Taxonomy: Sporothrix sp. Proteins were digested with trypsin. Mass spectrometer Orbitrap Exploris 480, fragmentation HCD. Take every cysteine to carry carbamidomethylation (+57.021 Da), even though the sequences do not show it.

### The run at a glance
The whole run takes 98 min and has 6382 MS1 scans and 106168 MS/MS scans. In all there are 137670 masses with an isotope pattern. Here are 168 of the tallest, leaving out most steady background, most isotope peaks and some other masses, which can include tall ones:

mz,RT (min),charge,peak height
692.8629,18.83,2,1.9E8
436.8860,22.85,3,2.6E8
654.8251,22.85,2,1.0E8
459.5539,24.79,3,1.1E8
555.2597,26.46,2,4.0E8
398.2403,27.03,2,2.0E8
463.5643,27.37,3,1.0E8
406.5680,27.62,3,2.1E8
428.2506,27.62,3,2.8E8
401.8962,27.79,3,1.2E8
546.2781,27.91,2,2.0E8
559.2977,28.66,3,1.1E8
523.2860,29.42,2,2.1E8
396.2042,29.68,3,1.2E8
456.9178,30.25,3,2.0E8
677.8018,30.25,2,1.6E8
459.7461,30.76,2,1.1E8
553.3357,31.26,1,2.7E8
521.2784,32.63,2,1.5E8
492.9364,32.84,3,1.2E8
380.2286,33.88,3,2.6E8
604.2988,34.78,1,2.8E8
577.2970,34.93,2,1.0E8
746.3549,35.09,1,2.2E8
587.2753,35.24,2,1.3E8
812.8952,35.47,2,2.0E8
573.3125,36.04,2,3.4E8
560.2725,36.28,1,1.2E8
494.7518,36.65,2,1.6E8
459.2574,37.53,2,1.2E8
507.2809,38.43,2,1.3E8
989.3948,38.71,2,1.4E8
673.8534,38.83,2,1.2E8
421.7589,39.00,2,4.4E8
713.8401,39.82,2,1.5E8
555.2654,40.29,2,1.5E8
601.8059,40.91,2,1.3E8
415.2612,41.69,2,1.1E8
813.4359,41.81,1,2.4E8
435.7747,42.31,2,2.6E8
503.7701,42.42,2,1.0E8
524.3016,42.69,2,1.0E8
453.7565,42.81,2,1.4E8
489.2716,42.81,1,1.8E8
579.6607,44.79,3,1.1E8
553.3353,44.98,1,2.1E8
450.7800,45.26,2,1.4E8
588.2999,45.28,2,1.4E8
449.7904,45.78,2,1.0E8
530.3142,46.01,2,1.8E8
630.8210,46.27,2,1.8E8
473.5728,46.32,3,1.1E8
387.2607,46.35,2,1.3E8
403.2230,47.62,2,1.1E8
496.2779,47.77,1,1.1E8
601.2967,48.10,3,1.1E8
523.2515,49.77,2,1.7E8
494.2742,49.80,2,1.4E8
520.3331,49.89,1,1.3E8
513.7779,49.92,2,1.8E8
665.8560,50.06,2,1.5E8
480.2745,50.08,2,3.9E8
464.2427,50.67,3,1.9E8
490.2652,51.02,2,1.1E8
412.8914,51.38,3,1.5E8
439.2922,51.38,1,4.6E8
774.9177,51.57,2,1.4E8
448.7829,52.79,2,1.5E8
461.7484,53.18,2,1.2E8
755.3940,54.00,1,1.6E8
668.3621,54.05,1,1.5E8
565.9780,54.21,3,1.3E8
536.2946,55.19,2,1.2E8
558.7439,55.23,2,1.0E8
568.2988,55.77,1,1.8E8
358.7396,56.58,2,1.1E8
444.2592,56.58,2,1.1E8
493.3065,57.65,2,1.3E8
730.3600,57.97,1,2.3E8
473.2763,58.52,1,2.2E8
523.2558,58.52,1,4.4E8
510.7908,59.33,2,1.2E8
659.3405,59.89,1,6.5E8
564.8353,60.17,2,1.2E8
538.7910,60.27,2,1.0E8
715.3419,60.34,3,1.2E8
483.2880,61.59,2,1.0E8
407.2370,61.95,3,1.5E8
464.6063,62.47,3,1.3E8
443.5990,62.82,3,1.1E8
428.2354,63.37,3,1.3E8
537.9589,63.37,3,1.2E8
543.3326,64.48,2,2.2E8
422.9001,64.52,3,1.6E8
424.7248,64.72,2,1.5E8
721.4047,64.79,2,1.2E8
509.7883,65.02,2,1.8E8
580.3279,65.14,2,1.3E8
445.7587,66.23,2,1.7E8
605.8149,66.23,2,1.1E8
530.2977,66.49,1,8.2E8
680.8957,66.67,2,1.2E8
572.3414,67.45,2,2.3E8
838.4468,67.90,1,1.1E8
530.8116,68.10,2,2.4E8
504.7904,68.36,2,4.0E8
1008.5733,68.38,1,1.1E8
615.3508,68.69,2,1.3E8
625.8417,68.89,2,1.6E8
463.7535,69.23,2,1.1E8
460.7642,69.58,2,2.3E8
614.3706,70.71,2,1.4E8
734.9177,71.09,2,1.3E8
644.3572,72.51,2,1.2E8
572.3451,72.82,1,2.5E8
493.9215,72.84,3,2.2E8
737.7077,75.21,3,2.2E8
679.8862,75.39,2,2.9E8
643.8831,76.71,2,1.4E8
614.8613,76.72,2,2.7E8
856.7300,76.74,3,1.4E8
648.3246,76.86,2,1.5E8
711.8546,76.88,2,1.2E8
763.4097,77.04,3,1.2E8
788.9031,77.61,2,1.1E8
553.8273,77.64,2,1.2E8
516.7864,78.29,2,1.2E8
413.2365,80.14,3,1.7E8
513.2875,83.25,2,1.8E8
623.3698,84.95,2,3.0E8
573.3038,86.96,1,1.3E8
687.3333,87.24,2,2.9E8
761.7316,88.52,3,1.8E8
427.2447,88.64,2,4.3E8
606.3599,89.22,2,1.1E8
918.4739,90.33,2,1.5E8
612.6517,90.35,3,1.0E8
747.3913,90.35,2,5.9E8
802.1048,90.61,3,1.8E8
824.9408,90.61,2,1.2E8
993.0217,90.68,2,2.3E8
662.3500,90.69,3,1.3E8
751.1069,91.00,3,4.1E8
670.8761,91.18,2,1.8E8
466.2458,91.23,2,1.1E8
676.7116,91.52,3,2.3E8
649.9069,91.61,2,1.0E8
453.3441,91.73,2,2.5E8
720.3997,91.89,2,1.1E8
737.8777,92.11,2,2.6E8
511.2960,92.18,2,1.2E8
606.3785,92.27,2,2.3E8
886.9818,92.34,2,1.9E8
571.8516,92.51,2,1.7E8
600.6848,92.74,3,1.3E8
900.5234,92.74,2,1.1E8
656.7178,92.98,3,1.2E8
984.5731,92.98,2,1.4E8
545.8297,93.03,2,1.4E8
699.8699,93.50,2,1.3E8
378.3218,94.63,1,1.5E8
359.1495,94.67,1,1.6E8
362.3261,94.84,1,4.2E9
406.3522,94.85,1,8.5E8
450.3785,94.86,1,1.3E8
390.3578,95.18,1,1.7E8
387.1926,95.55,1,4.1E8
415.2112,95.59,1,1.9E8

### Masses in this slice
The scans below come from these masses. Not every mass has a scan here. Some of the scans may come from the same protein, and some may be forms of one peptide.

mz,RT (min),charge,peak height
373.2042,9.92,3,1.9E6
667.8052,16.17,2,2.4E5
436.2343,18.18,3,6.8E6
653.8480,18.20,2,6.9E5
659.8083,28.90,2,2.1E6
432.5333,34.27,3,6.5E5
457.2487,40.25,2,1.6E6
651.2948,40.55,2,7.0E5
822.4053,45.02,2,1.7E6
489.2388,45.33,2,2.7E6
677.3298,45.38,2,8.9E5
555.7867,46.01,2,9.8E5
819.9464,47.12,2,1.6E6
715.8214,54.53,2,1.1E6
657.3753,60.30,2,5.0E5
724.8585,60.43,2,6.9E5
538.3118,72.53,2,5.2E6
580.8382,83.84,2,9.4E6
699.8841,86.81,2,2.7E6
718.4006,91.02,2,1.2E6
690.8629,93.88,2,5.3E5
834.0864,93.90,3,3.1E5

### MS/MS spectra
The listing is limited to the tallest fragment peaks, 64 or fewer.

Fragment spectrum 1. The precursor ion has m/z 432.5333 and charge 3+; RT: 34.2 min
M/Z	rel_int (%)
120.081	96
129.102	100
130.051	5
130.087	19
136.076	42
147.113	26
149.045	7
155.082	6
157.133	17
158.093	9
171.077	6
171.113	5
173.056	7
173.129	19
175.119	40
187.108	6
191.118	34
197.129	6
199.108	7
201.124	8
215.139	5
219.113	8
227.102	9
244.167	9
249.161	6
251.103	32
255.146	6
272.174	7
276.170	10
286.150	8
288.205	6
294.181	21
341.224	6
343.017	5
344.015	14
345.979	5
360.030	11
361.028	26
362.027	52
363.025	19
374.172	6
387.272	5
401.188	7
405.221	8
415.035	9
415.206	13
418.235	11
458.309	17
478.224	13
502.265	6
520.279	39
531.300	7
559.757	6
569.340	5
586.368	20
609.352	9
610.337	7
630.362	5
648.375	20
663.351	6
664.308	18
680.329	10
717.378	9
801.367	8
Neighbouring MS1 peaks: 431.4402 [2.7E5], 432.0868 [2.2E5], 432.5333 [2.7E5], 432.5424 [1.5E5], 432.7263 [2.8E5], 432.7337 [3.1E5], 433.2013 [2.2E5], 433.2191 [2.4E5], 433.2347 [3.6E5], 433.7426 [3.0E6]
Peptide matches: {"IYAM[+15.9949]HWSTDR": "90%"}
Source protein: G protein subunit beta (STE4, A0ABP0CF41, Sporothrix eucalyptigena)
Assignments:
| m/z | ion |
|---|---|
| 136.076 | imm Y |
| 175.119 | y1 |
| 664.308 | y5 |
| 478.224 | y4 |
| 158.093 | y1-NH3 |
| 801.367 | y6 |
| 401.188 | y6++ |
| 249.161 | a2 |
| 374.172 | y3-NH3 |

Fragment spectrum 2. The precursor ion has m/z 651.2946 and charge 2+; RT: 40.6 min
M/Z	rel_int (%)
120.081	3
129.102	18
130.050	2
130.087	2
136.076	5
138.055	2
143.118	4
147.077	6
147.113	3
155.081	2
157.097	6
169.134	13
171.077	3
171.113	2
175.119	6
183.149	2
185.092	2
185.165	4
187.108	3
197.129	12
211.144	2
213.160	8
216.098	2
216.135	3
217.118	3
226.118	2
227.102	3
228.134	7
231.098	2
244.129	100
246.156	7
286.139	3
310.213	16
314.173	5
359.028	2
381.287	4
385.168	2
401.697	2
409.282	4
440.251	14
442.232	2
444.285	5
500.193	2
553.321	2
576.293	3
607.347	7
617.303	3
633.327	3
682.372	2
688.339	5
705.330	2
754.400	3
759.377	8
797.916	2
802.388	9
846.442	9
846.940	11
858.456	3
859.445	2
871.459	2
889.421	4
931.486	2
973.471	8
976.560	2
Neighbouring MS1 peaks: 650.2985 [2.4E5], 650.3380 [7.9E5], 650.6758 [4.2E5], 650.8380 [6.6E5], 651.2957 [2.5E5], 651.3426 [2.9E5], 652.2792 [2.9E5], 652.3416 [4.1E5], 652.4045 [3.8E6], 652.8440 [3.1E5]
Peptide matches: {"[-17.0265]-QSDVSPEAMQAR": "90%"}
Source protein: G protein subunit beta (STE4, A0ABP0CF41, Sporothrix eucalyptigena)
Assignments:
| m/z | ion |
|---|---|
| 802.388 | y7 |
| 246.156 | y2 |
| 175.119 | y1 |
| 889.421 | y8 |
| 171.077 | a2 |
| 576.293 | y5 |
| 401.697 | y7++ |
| 705.330 | y6 |

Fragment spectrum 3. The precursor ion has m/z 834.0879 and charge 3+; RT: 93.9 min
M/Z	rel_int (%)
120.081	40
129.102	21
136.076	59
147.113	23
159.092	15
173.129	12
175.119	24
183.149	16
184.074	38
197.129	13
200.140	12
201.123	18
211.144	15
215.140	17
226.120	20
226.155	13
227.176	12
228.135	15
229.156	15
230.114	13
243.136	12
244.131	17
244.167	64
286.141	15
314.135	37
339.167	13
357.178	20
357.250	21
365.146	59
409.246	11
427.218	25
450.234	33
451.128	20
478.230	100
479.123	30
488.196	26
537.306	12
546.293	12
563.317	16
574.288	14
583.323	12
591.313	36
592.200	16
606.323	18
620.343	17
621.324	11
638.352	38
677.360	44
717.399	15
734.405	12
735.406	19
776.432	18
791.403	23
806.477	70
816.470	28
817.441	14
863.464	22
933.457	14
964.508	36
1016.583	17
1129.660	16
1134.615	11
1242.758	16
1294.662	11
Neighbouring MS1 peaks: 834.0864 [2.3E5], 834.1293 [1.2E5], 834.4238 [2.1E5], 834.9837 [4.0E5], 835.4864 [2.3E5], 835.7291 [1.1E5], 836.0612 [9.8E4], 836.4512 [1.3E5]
Peptide matches: {"ELNVYGSESILCGITSVATSVSGR via the M+1 peak": "90%"}
Source protein: G protein subunit beta (STE4, A0ABP0CF41, Sporothrix eucalyptigena)
Assignments:
| m/z | ion |
|---|---|
| 136.076 | imm Y |
| 677.360 | y7 |
| 964.508 | y10 |
| 175.119 | y1 |
| 863.464 | y9 |
| 226.120 | VSG-H2O internal |
| 357.178 | b3 |
| 606.323 | y6 |
| 776.432 | y8 |
| 215.140 | a2 |
| 244.131 | VSG internal |
| 339.167 | b3-H2O |
| 243.136 | b2 |
| 1294.662 | y13 |
| 1134.615 | y12 |

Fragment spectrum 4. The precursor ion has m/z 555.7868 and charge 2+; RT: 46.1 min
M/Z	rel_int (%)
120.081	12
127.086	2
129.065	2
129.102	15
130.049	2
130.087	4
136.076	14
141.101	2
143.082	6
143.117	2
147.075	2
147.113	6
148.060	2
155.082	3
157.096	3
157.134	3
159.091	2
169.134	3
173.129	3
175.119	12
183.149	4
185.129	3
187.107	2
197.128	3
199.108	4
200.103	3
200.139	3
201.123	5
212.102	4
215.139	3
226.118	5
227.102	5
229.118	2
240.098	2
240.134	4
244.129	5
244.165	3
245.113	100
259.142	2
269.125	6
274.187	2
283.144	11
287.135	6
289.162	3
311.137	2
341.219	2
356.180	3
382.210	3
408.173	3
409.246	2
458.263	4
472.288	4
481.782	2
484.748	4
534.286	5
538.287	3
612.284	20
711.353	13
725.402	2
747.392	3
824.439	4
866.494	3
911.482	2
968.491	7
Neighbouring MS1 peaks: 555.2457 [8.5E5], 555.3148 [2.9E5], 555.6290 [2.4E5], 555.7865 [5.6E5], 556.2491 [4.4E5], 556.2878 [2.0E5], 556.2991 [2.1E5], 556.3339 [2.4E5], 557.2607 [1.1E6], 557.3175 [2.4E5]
Peptide matches: {"[+43.0058]-VGSLVGHENR": "85%"}
Source protein: G protein subunit beta (STE4, A0ABP0CF41, Sporothrix eucalyptigena)
Assignments:
| m/z | ion |
|---|---|
| 612.284 | y5 |
| 711.353 | y6 |
| 175.119 | y1 |
| 968.491 | y9 |
| 269.125 | b3-H2O |
| 143.082 | b1 |
| 287.135 | b3 |
| 484.748 | y9++ |
| 824.439 | y7 |
| 200.103 | b2 |
| 382.210 | b4-H2O |
| 356.180 | y6++ |
| 289.162 | y2 |
| 259.142 | a3 |

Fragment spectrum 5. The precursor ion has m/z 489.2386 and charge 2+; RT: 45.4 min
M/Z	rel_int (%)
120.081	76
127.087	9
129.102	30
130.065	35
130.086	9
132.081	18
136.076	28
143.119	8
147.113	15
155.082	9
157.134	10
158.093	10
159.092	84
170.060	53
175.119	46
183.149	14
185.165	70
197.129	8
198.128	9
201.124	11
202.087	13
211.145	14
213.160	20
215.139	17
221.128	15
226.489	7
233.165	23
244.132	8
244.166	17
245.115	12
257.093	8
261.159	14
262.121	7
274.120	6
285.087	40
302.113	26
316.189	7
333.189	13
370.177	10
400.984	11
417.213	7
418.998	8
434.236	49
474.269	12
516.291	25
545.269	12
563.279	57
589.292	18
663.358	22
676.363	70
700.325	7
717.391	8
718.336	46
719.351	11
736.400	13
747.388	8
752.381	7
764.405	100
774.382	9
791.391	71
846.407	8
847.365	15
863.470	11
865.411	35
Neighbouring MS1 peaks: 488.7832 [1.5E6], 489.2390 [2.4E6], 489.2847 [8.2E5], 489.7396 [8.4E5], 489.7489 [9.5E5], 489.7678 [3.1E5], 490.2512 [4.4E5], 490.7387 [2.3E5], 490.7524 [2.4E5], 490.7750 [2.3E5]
Peptide matches: {"WDIETGTR": "99%"}
Source protein: G protein subunit beta (STE4, A0ABP0CF41, Sporothrix eucalyptigena)
Assignments:
| m/z | ion |
|---|---|
| 159.092 | imm W |
| 791.391 | y7 |
| 676.363 | y6 |
| 563.279 | y5 |
| 434.236 | y4 |
| 175.119 | y1 |
| 302.113 | b2 |
| 333.189 | y3 |
| 545.269 | y5-H2O |
| 158.093 | y1-NH3 |
| 417.213 | y4-NH3 |
| 274.120 | a2 |

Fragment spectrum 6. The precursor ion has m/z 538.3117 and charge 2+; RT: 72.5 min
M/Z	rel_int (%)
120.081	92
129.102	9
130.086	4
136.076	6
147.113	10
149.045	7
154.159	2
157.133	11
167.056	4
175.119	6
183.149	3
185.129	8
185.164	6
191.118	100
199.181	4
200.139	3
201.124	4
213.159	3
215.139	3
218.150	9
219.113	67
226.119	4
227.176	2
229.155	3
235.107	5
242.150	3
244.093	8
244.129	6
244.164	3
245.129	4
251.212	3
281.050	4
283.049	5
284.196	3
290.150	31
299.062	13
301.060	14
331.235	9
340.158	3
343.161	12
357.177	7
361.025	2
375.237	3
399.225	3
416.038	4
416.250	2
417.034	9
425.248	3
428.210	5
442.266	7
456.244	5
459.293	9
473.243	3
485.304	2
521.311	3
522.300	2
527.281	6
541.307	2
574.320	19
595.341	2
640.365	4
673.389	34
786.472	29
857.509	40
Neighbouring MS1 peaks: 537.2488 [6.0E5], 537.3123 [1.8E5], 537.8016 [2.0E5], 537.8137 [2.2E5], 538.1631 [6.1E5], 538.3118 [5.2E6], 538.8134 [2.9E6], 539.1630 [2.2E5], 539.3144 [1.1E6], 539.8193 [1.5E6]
Peptide matches: {"AFALVDQLAK": "99%"}
Source protein: Peroxisomal membrane protein PEX14 (PEX14, A0ABP0BEC1, Sporothrix eucalyptigena)
Assignments:
| m/z | ion |
|---|---|
| 191.118 | a2 |
| 120.081 | imm F |
| 219.113 | b2 |
| 857.509 | y8 |
| 673.389 | y6 |
| 290.150 | b3 |
| 786.472 | y7 |
| 574.320 | y5 |
| 343.161 | VDQ internal |
| 157.133 | AL-CO internal |
| 147.113 | y1 |
| 459.293 | y4 |
| 331.235 | y3 |
| 129.102 | y1-H2O |
| 218.150 | y2 |
| 244.093 | DQ internal |
| 185.129 | AL internal |
| 357.177 | DQL internal |
| 442.266 | y4-NH3 |
| 185.164 | LV-CO internal |
| 456.244 | LVDQ internal |
| 130.086 | y1-NH3 |
| 201.124 | y2-NH3 |
| 399.225 | ALVD internal |
| 213.159 | LV internal |
| 284.196 | ALV internal |
| 200.139 | y2-H2O |
| 242.150 | QL internal |

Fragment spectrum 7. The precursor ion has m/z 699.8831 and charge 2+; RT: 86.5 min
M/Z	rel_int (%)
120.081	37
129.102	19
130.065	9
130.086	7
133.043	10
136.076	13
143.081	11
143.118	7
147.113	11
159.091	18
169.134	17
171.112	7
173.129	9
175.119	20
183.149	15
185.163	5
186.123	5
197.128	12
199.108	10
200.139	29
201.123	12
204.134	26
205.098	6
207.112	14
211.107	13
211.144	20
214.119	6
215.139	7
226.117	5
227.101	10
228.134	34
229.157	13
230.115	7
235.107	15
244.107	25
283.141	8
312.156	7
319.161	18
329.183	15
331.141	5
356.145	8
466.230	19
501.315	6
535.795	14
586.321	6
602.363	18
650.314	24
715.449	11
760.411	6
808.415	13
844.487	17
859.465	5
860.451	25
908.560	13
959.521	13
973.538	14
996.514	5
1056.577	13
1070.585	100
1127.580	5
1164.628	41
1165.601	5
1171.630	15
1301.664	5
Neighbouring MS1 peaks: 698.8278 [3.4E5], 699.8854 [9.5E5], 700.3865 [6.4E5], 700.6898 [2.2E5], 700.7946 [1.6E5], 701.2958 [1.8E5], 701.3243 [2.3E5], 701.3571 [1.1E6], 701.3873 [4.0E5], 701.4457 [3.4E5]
Peptide matches: {"NLTPEEITAALAR": "99%"}
Source protein: Peroxisomal membrane protein PEX14 (PEX14, A0ABP0BEC1, Sporothrix eucalyptigena)
Assignments:
| m/z | ion |
|---|---|
| 1070.585 | y10 |
| 228.134 | b2 |
| 200.139 | a2 |
| 175.119 | y1 |
| 602.363 | y6 |
| 844.487 | y8 |
| 1171.630 | y11 |
| 329.183 | b3 |
| 535.795 | y10++ |
| 973.538 | y9 |
| 211.107 | b2-NH3 |
| 715.449 | y7 |
| 356.145 | PEE internal |
| 312.156 | b3-NH3 |
| 586.321 | y11++ |
| 501.315 | y5 |

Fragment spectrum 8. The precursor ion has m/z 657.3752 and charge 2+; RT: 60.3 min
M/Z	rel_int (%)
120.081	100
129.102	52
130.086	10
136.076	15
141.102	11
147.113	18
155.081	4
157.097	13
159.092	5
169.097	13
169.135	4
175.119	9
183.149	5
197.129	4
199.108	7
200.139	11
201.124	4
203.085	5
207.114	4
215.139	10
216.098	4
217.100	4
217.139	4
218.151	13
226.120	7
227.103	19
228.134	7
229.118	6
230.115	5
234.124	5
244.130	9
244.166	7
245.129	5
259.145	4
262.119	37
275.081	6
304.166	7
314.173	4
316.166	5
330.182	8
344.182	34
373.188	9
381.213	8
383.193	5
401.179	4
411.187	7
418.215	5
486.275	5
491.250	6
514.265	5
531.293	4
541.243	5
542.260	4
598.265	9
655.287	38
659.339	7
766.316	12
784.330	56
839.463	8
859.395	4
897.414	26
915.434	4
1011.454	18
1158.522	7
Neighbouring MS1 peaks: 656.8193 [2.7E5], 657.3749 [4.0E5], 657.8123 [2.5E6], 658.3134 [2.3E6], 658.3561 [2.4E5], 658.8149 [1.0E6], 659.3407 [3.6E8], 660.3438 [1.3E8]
Peptide matches: {"[+42.0106]-AIREDLVVSAAK": "50%"}
Source protein: a variant or close relative of Peroxisomal membrane protein PEX14 (PEX14, A0ABP0BEC1, Sporothrix eucalyptigena), if the peptide is right
Assignments:
| m/z | ion |
|---|---|
| 129.102 | y1-H2O |
| 147.113 | y1 |
| 218.151 | y2 |
| 200.139 | y2-H2O |
| 130.086 | y1-NH3 |
| 839.463 | b7 |
| 201.124 | y2-NH3 |

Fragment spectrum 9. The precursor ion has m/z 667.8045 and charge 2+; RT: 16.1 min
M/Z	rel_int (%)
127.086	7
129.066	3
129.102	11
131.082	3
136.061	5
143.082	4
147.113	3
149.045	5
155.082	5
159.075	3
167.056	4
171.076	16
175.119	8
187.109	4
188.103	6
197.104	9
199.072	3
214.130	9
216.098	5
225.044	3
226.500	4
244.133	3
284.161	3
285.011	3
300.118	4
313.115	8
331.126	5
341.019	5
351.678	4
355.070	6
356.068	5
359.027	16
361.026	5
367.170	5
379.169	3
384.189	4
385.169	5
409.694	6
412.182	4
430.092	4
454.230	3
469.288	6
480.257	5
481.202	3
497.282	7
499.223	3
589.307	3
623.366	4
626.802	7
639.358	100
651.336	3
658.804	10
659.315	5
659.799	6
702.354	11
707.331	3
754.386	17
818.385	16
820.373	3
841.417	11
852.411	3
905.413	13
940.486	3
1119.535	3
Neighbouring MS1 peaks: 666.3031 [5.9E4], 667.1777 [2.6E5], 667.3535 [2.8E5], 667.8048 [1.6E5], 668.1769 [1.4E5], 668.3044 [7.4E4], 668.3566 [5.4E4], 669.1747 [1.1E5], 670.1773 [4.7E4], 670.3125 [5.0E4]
Peptide matches: {"QSDVSPEAM[+15.9949]QAR": "90%"}
Source protein: G protein subunit beta (STE4, A0ABP0CF41, Sporothrix eucalyptigena)
Assignments:
| m/z | ion |
|---|---|
| 754.386 | y7-CH4SO |
| 818.385 | y7 |
| 905.413 | y8 |
| 841.417 | y8-CH4SO |
| 658.804 | parent-H2O++ |
| 313.115 | b3-H2O |
| 175.119 | y1 |
| 188.103 | a2 |
| 409.694 | y7++ |
| 216.098 | b2 |
| 331.126 | b3 |
| 412.182 | b4-H2O |
| 199.072 | b2-NH3 |
| 499.223 | b5-H2O |
| 940.486 | y9-CH4SO |

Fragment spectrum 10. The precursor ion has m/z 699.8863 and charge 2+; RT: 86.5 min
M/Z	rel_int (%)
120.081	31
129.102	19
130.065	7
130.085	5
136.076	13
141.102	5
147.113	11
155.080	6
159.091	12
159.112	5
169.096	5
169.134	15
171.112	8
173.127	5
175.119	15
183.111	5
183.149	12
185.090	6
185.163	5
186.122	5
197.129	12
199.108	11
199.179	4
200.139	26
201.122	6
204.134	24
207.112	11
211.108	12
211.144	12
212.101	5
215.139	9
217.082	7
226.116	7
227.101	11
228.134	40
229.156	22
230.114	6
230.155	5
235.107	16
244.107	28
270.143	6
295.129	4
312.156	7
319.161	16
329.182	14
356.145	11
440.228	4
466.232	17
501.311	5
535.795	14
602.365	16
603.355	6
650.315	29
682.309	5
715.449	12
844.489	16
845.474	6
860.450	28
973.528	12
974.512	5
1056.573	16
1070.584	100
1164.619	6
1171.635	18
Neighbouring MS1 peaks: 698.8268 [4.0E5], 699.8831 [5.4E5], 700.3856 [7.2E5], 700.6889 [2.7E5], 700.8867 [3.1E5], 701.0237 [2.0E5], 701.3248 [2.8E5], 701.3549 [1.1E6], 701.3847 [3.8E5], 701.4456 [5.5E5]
Same precursor as scan 7 and at about the same time. The peaks in common include that scan's y5, y6, y7, y8, y9, y10, y10++ and y11.
Peptide matches: {"NLTPEEITAALAR": "99%"}
Source protein: Peroxisomal membrane protein PEX14 (PEX14, A0ABP0BEC1, Sporothrix eucalyptigena)
Assignments:
| m/z | ion |
|---|---|
| 1070.584 | y10 |
| 228.134 | b2 |
| 200.139 | a2 |
| 1171.635 | y11 |
| 602.365 | y6 |
| 844.489 | y8 |
| 175.119 | y1 |
| 329.182 | b3 |
| 535.795 | y10++ |
| 973.528 | y9 |
| 211.108 | b2-NH3 |
| 715.449 | y7 |
| 356.145 | PEE internal |
| 312.156 | b3-NH3 |
| 501.311 | y5 |

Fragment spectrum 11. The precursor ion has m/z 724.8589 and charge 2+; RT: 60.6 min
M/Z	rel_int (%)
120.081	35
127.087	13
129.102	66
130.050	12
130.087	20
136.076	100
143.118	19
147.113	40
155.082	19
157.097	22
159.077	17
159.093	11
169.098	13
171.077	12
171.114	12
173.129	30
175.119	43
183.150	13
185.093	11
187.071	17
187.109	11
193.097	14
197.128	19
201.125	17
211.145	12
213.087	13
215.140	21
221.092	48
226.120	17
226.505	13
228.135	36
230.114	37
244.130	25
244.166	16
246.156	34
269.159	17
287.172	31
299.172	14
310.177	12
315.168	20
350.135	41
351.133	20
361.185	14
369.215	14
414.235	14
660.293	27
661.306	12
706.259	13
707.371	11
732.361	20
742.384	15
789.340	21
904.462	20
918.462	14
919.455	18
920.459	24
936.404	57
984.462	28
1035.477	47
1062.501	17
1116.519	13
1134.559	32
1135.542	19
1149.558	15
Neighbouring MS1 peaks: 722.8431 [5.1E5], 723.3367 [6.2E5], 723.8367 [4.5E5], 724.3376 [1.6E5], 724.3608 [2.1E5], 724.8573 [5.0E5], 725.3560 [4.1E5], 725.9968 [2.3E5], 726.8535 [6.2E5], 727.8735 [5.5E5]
Peptide matches: {"GSGIVVFESPDDAR": "99%"}
Source protein: G-strand binding protein (GBP2, A0ABP0CTI6, Sporothrix eucalyptigena)
Assignments:
| m/z | ion |
|---|---|
| 936.404 | y8 |
| 1035.477 | y9 |
| 175.119 | y1 |
| 120.081 | imm F |
| 246.156 | y2 |
| 1134.559 | y10 |
| 287.172 | a4 |
| 660.293 | y6 |
| 789.340 | y7 |
| 315.168 | b4 |
| 414.235 | b5 |
| 361.185 | y3 |
| 1116.519 | y10-H2O |

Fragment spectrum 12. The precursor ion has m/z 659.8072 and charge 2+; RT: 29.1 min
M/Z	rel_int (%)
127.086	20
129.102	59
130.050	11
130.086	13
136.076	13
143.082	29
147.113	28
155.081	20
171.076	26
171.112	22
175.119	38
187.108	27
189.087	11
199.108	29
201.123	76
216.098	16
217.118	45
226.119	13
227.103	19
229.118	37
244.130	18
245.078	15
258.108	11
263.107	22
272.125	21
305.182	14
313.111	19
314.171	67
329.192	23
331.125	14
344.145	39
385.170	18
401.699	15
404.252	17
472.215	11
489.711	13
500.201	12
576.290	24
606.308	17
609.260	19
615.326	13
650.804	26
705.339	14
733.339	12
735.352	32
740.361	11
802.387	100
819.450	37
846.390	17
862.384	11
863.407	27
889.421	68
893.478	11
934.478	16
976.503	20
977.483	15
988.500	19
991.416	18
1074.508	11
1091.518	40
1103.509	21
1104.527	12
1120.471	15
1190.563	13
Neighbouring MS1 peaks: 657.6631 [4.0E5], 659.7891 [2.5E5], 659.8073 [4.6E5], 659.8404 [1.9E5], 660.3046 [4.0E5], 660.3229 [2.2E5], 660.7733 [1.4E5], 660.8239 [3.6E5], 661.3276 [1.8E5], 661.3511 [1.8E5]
Against scan 9, this peptide measures about 15.99 Da lighter. Shared peaks include scan 9's b2, b3 and y1. Shifted by that mass, divided by the ion's charge: scan 9's y7 to 802.387, y7++ to 401.699, y8 to 889.421.
Peptide matches: {"QSDVSPEAMQAR": "99%"}
Source protein: G protein subunit beta (STE4, A0ABP0CF41, Sporothrix eucalyptigena)
Assignments:
| m/z | ion |
|---|---|
| 802.387 | y7 |
| 889.421 | y8 |
| 175.119 | y1 |
| 650.804 | parent-H2O++ |
| 576.290 | y5 |
| 1103.509 | y10 |
| 988.500 | y9 |
| 313.111 | b3-H2O |
| 385.170 | SPEA internal |
| 216.098 | b2 |
| 401.699 | y7++ |
| 331.125 | b3 |
| 705.339 | y6 |
| 1190.563 | y11 |
| 500.201 | b5-NH3 |
Looks chimeric with: VEDLQESDVGTK, charge 2, m/z 660.32; its peaks: y1 147.113, b2 229.118, y3 305.182, b3 344.145, y4 404.252, y6 606.308, y7 735.352, y8 863.407, y9 976.503, y10 1091.518

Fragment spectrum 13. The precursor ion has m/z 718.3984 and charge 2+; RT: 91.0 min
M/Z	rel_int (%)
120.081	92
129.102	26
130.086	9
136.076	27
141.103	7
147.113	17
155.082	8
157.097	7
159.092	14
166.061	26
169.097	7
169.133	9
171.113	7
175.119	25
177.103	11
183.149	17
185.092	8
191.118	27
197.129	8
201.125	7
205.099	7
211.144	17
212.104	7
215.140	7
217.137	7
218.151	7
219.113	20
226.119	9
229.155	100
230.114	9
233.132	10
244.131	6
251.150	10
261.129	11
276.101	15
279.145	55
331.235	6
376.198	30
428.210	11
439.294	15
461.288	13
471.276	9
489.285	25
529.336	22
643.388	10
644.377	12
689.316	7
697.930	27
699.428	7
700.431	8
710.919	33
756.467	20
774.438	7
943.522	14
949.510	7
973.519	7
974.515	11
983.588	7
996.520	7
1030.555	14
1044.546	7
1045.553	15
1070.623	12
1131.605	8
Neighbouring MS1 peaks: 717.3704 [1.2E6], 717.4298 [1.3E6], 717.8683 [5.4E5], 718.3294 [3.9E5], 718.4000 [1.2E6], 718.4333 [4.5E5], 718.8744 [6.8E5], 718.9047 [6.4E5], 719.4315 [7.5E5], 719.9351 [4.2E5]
Peptide matches: {"AFFSNILNPTIAK": "90%"}
Source protein: U3 snoRNP protein (UTP20, A0ABP0CDE3, Sporothrix eucalyptigena)
Assignments:
| m/z | ion |
|---|---|
| 120.081 | imm F |
| 191.118 | a2 |
| 129.102 | y1-H2O |
| 529.336 | y5 |
| 756.467 | y7 |
| 219.113 | b2 |
| 147.113 | y1 |
| 1070.623 | y10 |
| 643.388 | y6 |
| 130.086 | y1-NH3 |
| 218.151 | y2 |
| 201.125 | y2-NH3 |
| 983.588 | y9 |
| 331.235 | y3 |

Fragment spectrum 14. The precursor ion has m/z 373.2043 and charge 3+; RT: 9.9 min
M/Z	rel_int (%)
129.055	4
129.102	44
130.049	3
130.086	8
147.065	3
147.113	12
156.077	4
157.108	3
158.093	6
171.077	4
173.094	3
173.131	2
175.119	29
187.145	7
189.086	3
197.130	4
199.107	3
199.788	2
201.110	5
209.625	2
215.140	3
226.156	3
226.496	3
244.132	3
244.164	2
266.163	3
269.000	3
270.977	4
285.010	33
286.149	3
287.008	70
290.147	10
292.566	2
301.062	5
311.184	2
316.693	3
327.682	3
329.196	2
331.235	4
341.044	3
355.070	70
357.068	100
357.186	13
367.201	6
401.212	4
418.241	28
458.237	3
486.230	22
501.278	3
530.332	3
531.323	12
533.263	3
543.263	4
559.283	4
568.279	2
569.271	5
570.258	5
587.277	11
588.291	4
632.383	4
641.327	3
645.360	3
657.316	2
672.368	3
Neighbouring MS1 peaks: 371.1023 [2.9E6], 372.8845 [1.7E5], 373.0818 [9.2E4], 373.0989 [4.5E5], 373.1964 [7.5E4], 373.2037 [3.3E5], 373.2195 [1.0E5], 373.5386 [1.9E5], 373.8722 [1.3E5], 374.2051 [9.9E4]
Peptide matches: {"REAETLKDR": "99%"}
Source protein: G protein subunit beta (STE4, A0ABP0CF41, Sporothrix eucalyptigena)
Assignments:
| m/z | ion |
|---|---|
| 175.119 | y1 |
| 418.241 | y3 |
| 486.230 | b4 |
| 357.186 | b3 |
| 531.323 | y4 |
| 587.277 | b5 |
| 290.147 | y2 |
| 158.093 | y1-NH3 |
| 367.201 | parent-H2O+++ |
| 569.271 | b5-H2O |
| 570.258 | b5-NH3 |
| 201.110 | y3-NH3++ |
| 559.283 | a5 |
| 632.383 | y5 |
| 401.212 | y3-NH3 |
| 316.693 | y5++ |
| 458.237 | a4 |
| 266.163 | y4++ |
| 286.149 | b2 |
| 157.108 | y1-H2O |
| 329.196 | a3 |
| 209.625 | y3++ |

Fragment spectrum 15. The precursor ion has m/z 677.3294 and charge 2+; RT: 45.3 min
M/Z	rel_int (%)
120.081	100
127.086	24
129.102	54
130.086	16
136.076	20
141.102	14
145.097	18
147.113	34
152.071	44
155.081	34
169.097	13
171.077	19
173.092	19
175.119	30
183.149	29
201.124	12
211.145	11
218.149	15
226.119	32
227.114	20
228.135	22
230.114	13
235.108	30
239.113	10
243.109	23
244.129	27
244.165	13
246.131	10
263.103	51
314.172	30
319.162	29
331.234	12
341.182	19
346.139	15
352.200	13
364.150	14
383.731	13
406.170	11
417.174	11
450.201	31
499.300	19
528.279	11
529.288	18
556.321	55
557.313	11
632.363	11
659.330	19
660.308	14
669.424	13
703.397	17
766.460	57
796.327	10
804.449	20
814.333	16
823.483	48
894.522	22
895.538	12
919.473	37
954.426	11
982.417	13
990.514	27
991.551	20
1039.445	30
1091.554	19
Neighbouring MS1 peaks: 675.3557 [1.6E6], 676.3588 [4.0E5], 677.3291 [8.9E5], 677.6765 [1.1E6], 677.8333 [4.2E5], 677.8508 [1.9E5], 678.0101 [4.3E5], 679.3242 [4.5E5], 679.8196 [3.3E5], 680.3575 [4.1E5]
Peptide matches: no confident match

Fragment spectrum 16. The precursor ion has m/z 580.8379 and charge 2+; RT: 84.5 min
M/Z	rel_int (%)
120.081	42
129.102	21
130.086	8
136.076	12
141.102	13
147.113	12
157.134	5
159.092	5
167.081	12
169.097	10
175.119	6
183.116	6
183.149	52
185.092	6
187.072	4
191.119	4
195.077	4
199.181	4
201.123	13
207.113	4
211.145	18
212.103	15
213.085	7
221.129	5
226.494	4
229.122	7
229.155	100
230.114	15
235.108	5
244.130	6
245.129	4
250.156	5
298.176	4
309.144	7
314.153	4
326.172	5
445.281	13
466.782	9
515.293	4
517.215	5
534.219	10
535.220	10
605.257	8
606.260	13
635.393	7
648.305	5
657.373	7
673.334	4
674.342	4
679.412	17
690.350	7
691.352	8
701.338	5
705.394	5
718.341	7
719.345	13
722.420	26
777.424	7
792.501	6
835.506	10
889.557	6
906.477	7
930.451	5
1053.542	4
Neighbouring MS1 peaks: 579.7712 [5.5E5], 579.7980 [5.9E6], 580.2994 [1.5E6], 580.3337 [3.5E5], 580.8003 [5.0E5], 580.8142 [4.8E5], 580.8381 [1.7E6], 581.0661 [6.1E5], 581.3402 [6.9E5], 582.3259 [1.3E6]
Peptide matches: no reliable match

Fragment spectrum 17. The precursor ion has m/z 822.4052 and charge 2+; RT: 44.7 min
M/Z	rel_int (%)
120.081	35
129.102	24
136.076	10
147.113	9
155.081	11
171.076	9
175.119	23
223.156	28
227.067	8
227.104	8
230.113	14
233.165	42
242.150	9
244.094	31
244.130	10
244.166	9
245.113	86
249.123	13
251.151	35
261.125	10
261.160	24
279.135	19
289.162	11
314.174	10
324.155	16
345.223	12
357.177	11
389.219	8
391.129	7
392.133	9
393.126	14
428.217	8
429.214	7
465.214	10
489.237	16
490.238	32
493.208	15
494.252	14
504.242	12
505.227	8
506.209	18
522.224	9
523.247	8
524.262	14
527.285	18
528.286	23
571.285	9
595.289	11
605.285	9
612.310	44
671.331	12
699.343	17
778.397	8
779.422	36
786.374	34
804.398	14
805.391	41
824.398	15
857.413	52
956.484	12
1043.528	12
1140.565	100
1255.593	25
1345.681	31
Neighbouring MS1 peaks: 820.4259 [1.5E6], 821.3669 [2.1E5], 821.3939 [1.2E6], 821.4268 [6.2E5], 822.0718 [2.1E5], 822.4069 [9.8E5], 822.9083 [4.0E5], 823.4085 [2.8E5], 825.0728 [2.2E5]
Peptide matches: {"FLQDPSVASSPPENR": "99%"}
Source protein: Peroxisomal membrane protein PEX14 (PEX14, A0ABP0BEC1, Sporothrix eucalyptigena)
Assignments:
| m/z | ion |
|---|---|
| 1140.565 | y11 |
| 857.413 | y8 |
| 612.310 | y5 |
| 233.165 | a2 |
| 120.081 | imm F |
| 786.374 | y7 |
| 1255.593 | y12 |
| 261.160 | b2 |
| 175.119 | y1 |
| 699.343 | y6 |
| 324.155 | PPE internal |
| 956.484 | y9 |
| 504.242 | b4 |
| 289.162 | y2 |
| 357.177 | LQD internal |
| 595.289 | y5-NH3 |
| 389.219 | b3 |
| 429.214 | y8++ |

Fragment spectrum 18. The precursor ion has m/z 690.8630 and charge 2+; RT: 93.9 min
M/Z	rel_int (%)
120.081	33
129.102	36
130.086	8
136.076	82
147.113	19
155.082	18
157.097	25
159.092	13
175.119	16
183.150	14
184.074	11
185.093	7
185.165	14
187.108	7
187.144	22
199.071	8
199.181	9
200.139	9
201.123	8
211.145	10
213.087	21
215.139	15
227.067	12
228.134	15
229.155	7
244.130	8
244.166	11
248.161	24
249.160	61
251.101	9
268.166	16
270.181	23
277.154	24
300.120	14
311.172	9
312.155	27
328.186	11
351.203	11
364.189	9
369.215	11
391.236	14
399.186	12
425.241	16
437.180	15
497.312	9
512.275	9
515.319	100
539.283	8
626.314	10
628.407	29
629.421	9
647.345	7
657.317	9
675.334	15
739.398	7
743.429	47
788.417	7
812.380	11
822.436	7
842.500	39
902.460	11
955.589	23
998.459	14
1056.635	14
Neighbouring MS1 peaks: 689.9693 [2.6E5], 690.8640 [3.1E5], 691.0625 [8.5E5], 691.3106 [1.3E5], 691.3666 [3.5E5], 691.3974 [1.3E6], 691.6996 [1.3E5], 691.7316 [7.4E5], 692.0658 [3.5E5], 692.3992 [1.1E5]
Peptide matches: {"[+43.0058]-LIIWDAYTTNK": "75%"}
Source protein: G protein subunit beta (STE4, A0ABP0CF41, Sporothrix eucalyptigena), if the peptide is right
Assignments:
| m/z | ion |
|---|---|
| 136.076 | imm Y |
| 129.102 | a1 |
| 157.097 | b1 |
| 270.181 | b2 |
| 147.113 | y1 |
| 998.459 | y8 |
| 159.092 | imm W |
| 812.380 | y7 |
| 626.314 | y5 |
| 130.086 | y1-NH3 |
| 244.130 | y2-NH3 |

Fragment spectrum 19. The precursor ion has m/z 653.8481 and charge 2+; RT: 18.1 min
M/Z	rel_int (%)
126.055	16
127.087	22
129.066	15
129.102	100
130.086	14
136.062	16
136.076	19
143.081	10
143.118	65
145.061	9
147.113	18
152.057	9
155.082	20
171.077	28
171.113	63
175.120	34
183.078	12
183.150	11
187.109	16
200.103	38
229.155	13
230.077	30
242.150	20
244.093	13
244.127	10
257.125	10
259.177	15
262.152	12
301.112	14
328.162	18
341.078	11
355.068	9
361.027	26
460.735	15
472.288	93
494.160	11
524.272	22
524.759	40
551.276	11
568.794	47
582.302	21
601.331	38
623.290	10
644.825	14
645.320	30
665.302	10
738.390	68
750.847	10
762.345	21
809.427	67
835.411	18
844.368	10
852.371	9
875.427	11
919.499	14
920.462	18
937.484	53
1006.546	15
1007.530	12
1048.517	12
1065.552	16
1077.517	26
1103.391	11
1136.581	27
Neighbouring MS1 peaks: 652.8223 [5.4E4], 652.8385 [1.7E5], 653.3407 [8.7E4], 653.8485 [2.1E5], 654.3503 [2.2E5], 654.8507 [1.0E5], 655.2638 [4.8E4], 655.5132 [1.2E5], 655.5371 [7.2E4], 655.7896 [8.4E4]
Peptide matches: {"AVAQQAHEPISR": "99%"}
Source protein: G protein subunit beta (STE4, A0ABP0CF41, Sporothrix eucalyptigena)
Assignments:
| m/z | ion |
|---|---|
| 472.288 | y4 |
| 738.390 | y6 |
| 809.427 | y7 |
| 143.118 | a2 |
| 171.113 | b2 |
| 937.484 | y8 |
| 568.794 | y10++ |
| 524.759 | y9-NH3++ |
| 601.331 | y5 |
| 200.103 | AQ internal |
| 175.120 | y1 |
| 1136.581 | y10 |
| 524.272 | y9-H2O++ |
| 242.150 | b3 |
| 835.411 | b8 |
| 328.162 | AQQ internal |
| 920.462 | y8-NH3 |
| 1065.552 | y9 |
| 460.735 | y8-NH3++ |
| 262.152 | y2 |
| 1048.517 | y9-NH3 |
| 257.125 | QQ internal |

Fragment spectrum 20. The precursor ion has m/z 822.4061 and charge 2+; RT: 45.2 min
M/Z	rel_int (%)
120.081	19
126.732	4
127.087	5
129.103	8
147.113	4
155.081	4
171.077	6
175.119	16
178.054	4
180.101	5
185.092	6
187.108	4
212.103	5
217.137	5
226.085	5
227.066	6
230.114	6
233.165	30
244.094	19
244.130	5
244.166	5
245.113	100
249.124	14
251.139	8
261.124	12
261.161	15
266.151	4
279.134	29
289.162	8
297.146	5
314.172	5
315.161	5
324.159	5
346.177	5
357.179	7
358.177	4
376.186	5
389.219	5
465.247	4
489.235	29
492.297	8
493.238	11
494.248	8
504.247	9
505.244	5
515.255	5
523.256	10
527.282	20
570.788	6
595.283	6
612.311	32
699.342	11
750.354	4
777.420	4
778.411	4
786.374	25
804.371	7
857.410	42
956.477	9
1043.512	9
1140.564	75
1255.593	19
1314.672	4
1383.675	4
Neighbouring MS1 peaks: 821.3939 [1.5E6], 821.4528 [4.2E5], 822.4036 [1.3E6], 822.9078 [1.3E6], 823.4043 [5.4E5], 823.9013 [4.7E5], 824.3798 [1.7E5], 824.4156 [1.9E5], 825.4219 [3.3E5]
Same precursor as scan 17. Recurring here: scan 17's y2, y5, y6, y7, y8, y9, y11 and y12.
Peptide matches: {"FLQDPSVASSPPENR": "99%"}
Source protein: Peroxisomal membrane protein PEX14 (PEX14, A0ABP0BEC1, Sporothrix eucalyptigena)
Assignments:
| m/z | ion |
|---|---|
| 1140.564 | y11 |
| 857.410 | y8 |
| 612.311 | y5 |
| 233.165 | a2 |
| 786.374 | y7 |
| 1255.593 | y12 |
| 244.094 | QD internal |
| 120.081 | imm F |
| 175.119 | y1 |
| 261.161 | b2 |
| 699.342 | y6 |
| 504.247 | b4 |
| 956.477 | y9 |
| 1043.512 | y10 |
| 289.162 | y2 |
| 357.179 | LQD internal |
| 570.788 | y11++ |
| 595.283 | y5-NH3 |
| 185.092 | PS internal |
| 389.219 | b3 |
| 515.255 | y4 |
| 187.108 | SV internal |

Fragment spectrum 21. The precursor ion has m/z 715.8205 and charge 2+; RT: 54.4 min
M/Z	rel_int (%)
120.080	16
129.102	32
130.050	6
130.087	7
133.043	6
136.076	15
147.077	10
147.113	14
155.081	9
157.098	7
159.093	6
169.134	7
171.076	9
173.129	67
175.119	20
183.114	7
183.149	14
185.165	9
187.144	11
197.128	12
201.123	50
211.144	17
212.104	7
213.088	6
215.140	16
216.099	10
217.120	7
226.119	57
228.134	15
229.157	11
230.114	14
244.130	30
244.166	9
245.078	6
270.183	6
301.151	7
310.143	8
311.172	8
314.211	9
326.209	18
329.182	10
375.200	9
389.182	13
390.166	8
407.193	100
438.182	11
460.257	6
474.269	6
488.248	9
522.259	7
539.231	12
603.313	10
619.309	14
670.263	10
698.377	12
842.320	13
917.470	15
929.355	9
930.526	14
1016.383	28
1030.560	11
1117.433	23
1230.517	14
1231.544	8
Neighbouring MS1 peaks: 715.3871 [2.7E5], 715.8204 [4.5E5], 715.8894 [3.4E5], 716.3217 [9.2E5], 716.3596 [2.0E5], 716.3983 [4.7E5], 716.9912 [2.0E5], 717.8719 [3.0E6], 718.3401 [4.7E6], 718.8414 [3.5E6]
Peptide matches: {"SILTSSGDMTCMK": "99%"}
Source protein: G protein subunit beta (STE4, A0ABP0CF41, Sporothrix eucalyptigena)
Assignments:
| m/z | ion |
|---|---|
| 173.129 | a2 |
| 201.123 | b2 |
| 129.102 | y1-H2O |
| 1016.383 | y9 |
| 1117.433 | y10 |
| 147.113 | y1 |
| 1230.517 | y11 |
| 842.320 | y7 |
| 539.231 | y4 |
| 438.182 | y3 |
| 670.263 | y5 |
| 929.355 | y8 |
| 314.211 | b3 |
| 130.087 | y1-NH3 |
| 183.114 | b2-H2O |
| 133.043 | imm C(cam) |
Looks chimeric with: LNTALSNLEVNNK, charge 2, m/z 715.39; its peaks: b2 228.134, b3 329.182, y3 375.200, y4 474.269, y5 603.313, y8 917.470

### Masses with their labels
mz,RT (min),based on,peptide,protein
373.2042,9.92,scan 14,REAETLKDR,STE4
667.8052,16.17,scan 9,QSDVSPEAM[+15.9949]QAR,STE4
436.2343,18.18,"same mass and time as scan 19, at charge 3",AVAQQAHEPISR,STE4
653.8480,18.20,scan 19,AVAQQAHEPISR,STE4
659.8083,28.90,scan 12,QSDVSPEAMQAR,STE4
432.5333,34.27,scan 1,IYAM[+15.9949]HWSTDR,STE4
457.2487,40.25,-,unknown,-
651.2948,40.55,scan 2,[-17.0265]-QSDVSPEAMQAR,STE4
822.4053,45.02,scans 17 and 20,FLQDPSVASSPPENR,PEX14
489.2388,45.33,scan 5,WDIETGTR,STE4
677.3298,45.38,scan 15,unknown,-
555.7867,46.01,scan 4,[+43.0058]-VGSLVGHENR,STE4
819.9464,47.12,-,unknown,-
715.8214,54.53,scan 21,SILTSSGDMTCMK,STE4
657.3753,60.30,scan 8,[+42.0106]-AIREDLVVSAAK (only a guess),"a variant or close relative of PEX14, if the peptide is right"
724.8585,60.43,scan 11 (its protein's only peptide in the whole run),GSGIVVFESPDDAR,GBP2 (rests on one peptide)
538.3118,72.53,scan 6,AFALVDQLAK,PEX14
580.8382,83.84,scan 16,unknown,-
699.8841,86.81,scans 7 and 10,NLTPEEITAALAR,PEX14
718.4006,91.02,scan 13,AFFSNILNPTIAK,UTP20
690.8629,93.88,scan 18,[+43.0058]-LIIWDAYTTNK (uncertain),"STE4, if the peptide is right"
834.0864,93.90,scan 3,ELNVYGSESILCGITSVATSVSGR via the M+1 peak,STE4

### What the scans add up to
- Scans 1, 2, 3, 4, 5, 9, 12, 14, 19 and 21: 8 peptides of G protein subunit beta (STE4, A0ABP0CF41, Sporothrix eucalyptigena). These scans cover residues 6-17, 23-31, 46-57, 74-83, 173-193, 278-301 and 323-332 of its 359 residues. Scan 18 may belong here too.
- Scans 6, 7, 10, 17 and 20: 3 peptides of Peroxisomal membrane protein PEX14 (PEX14, A0ABP0BEC1, Sporothrix eucalyptigena). These scans cover residues 14-28, 36-48 and 162-171 of its 401 residues. Scan 8 may belong here too.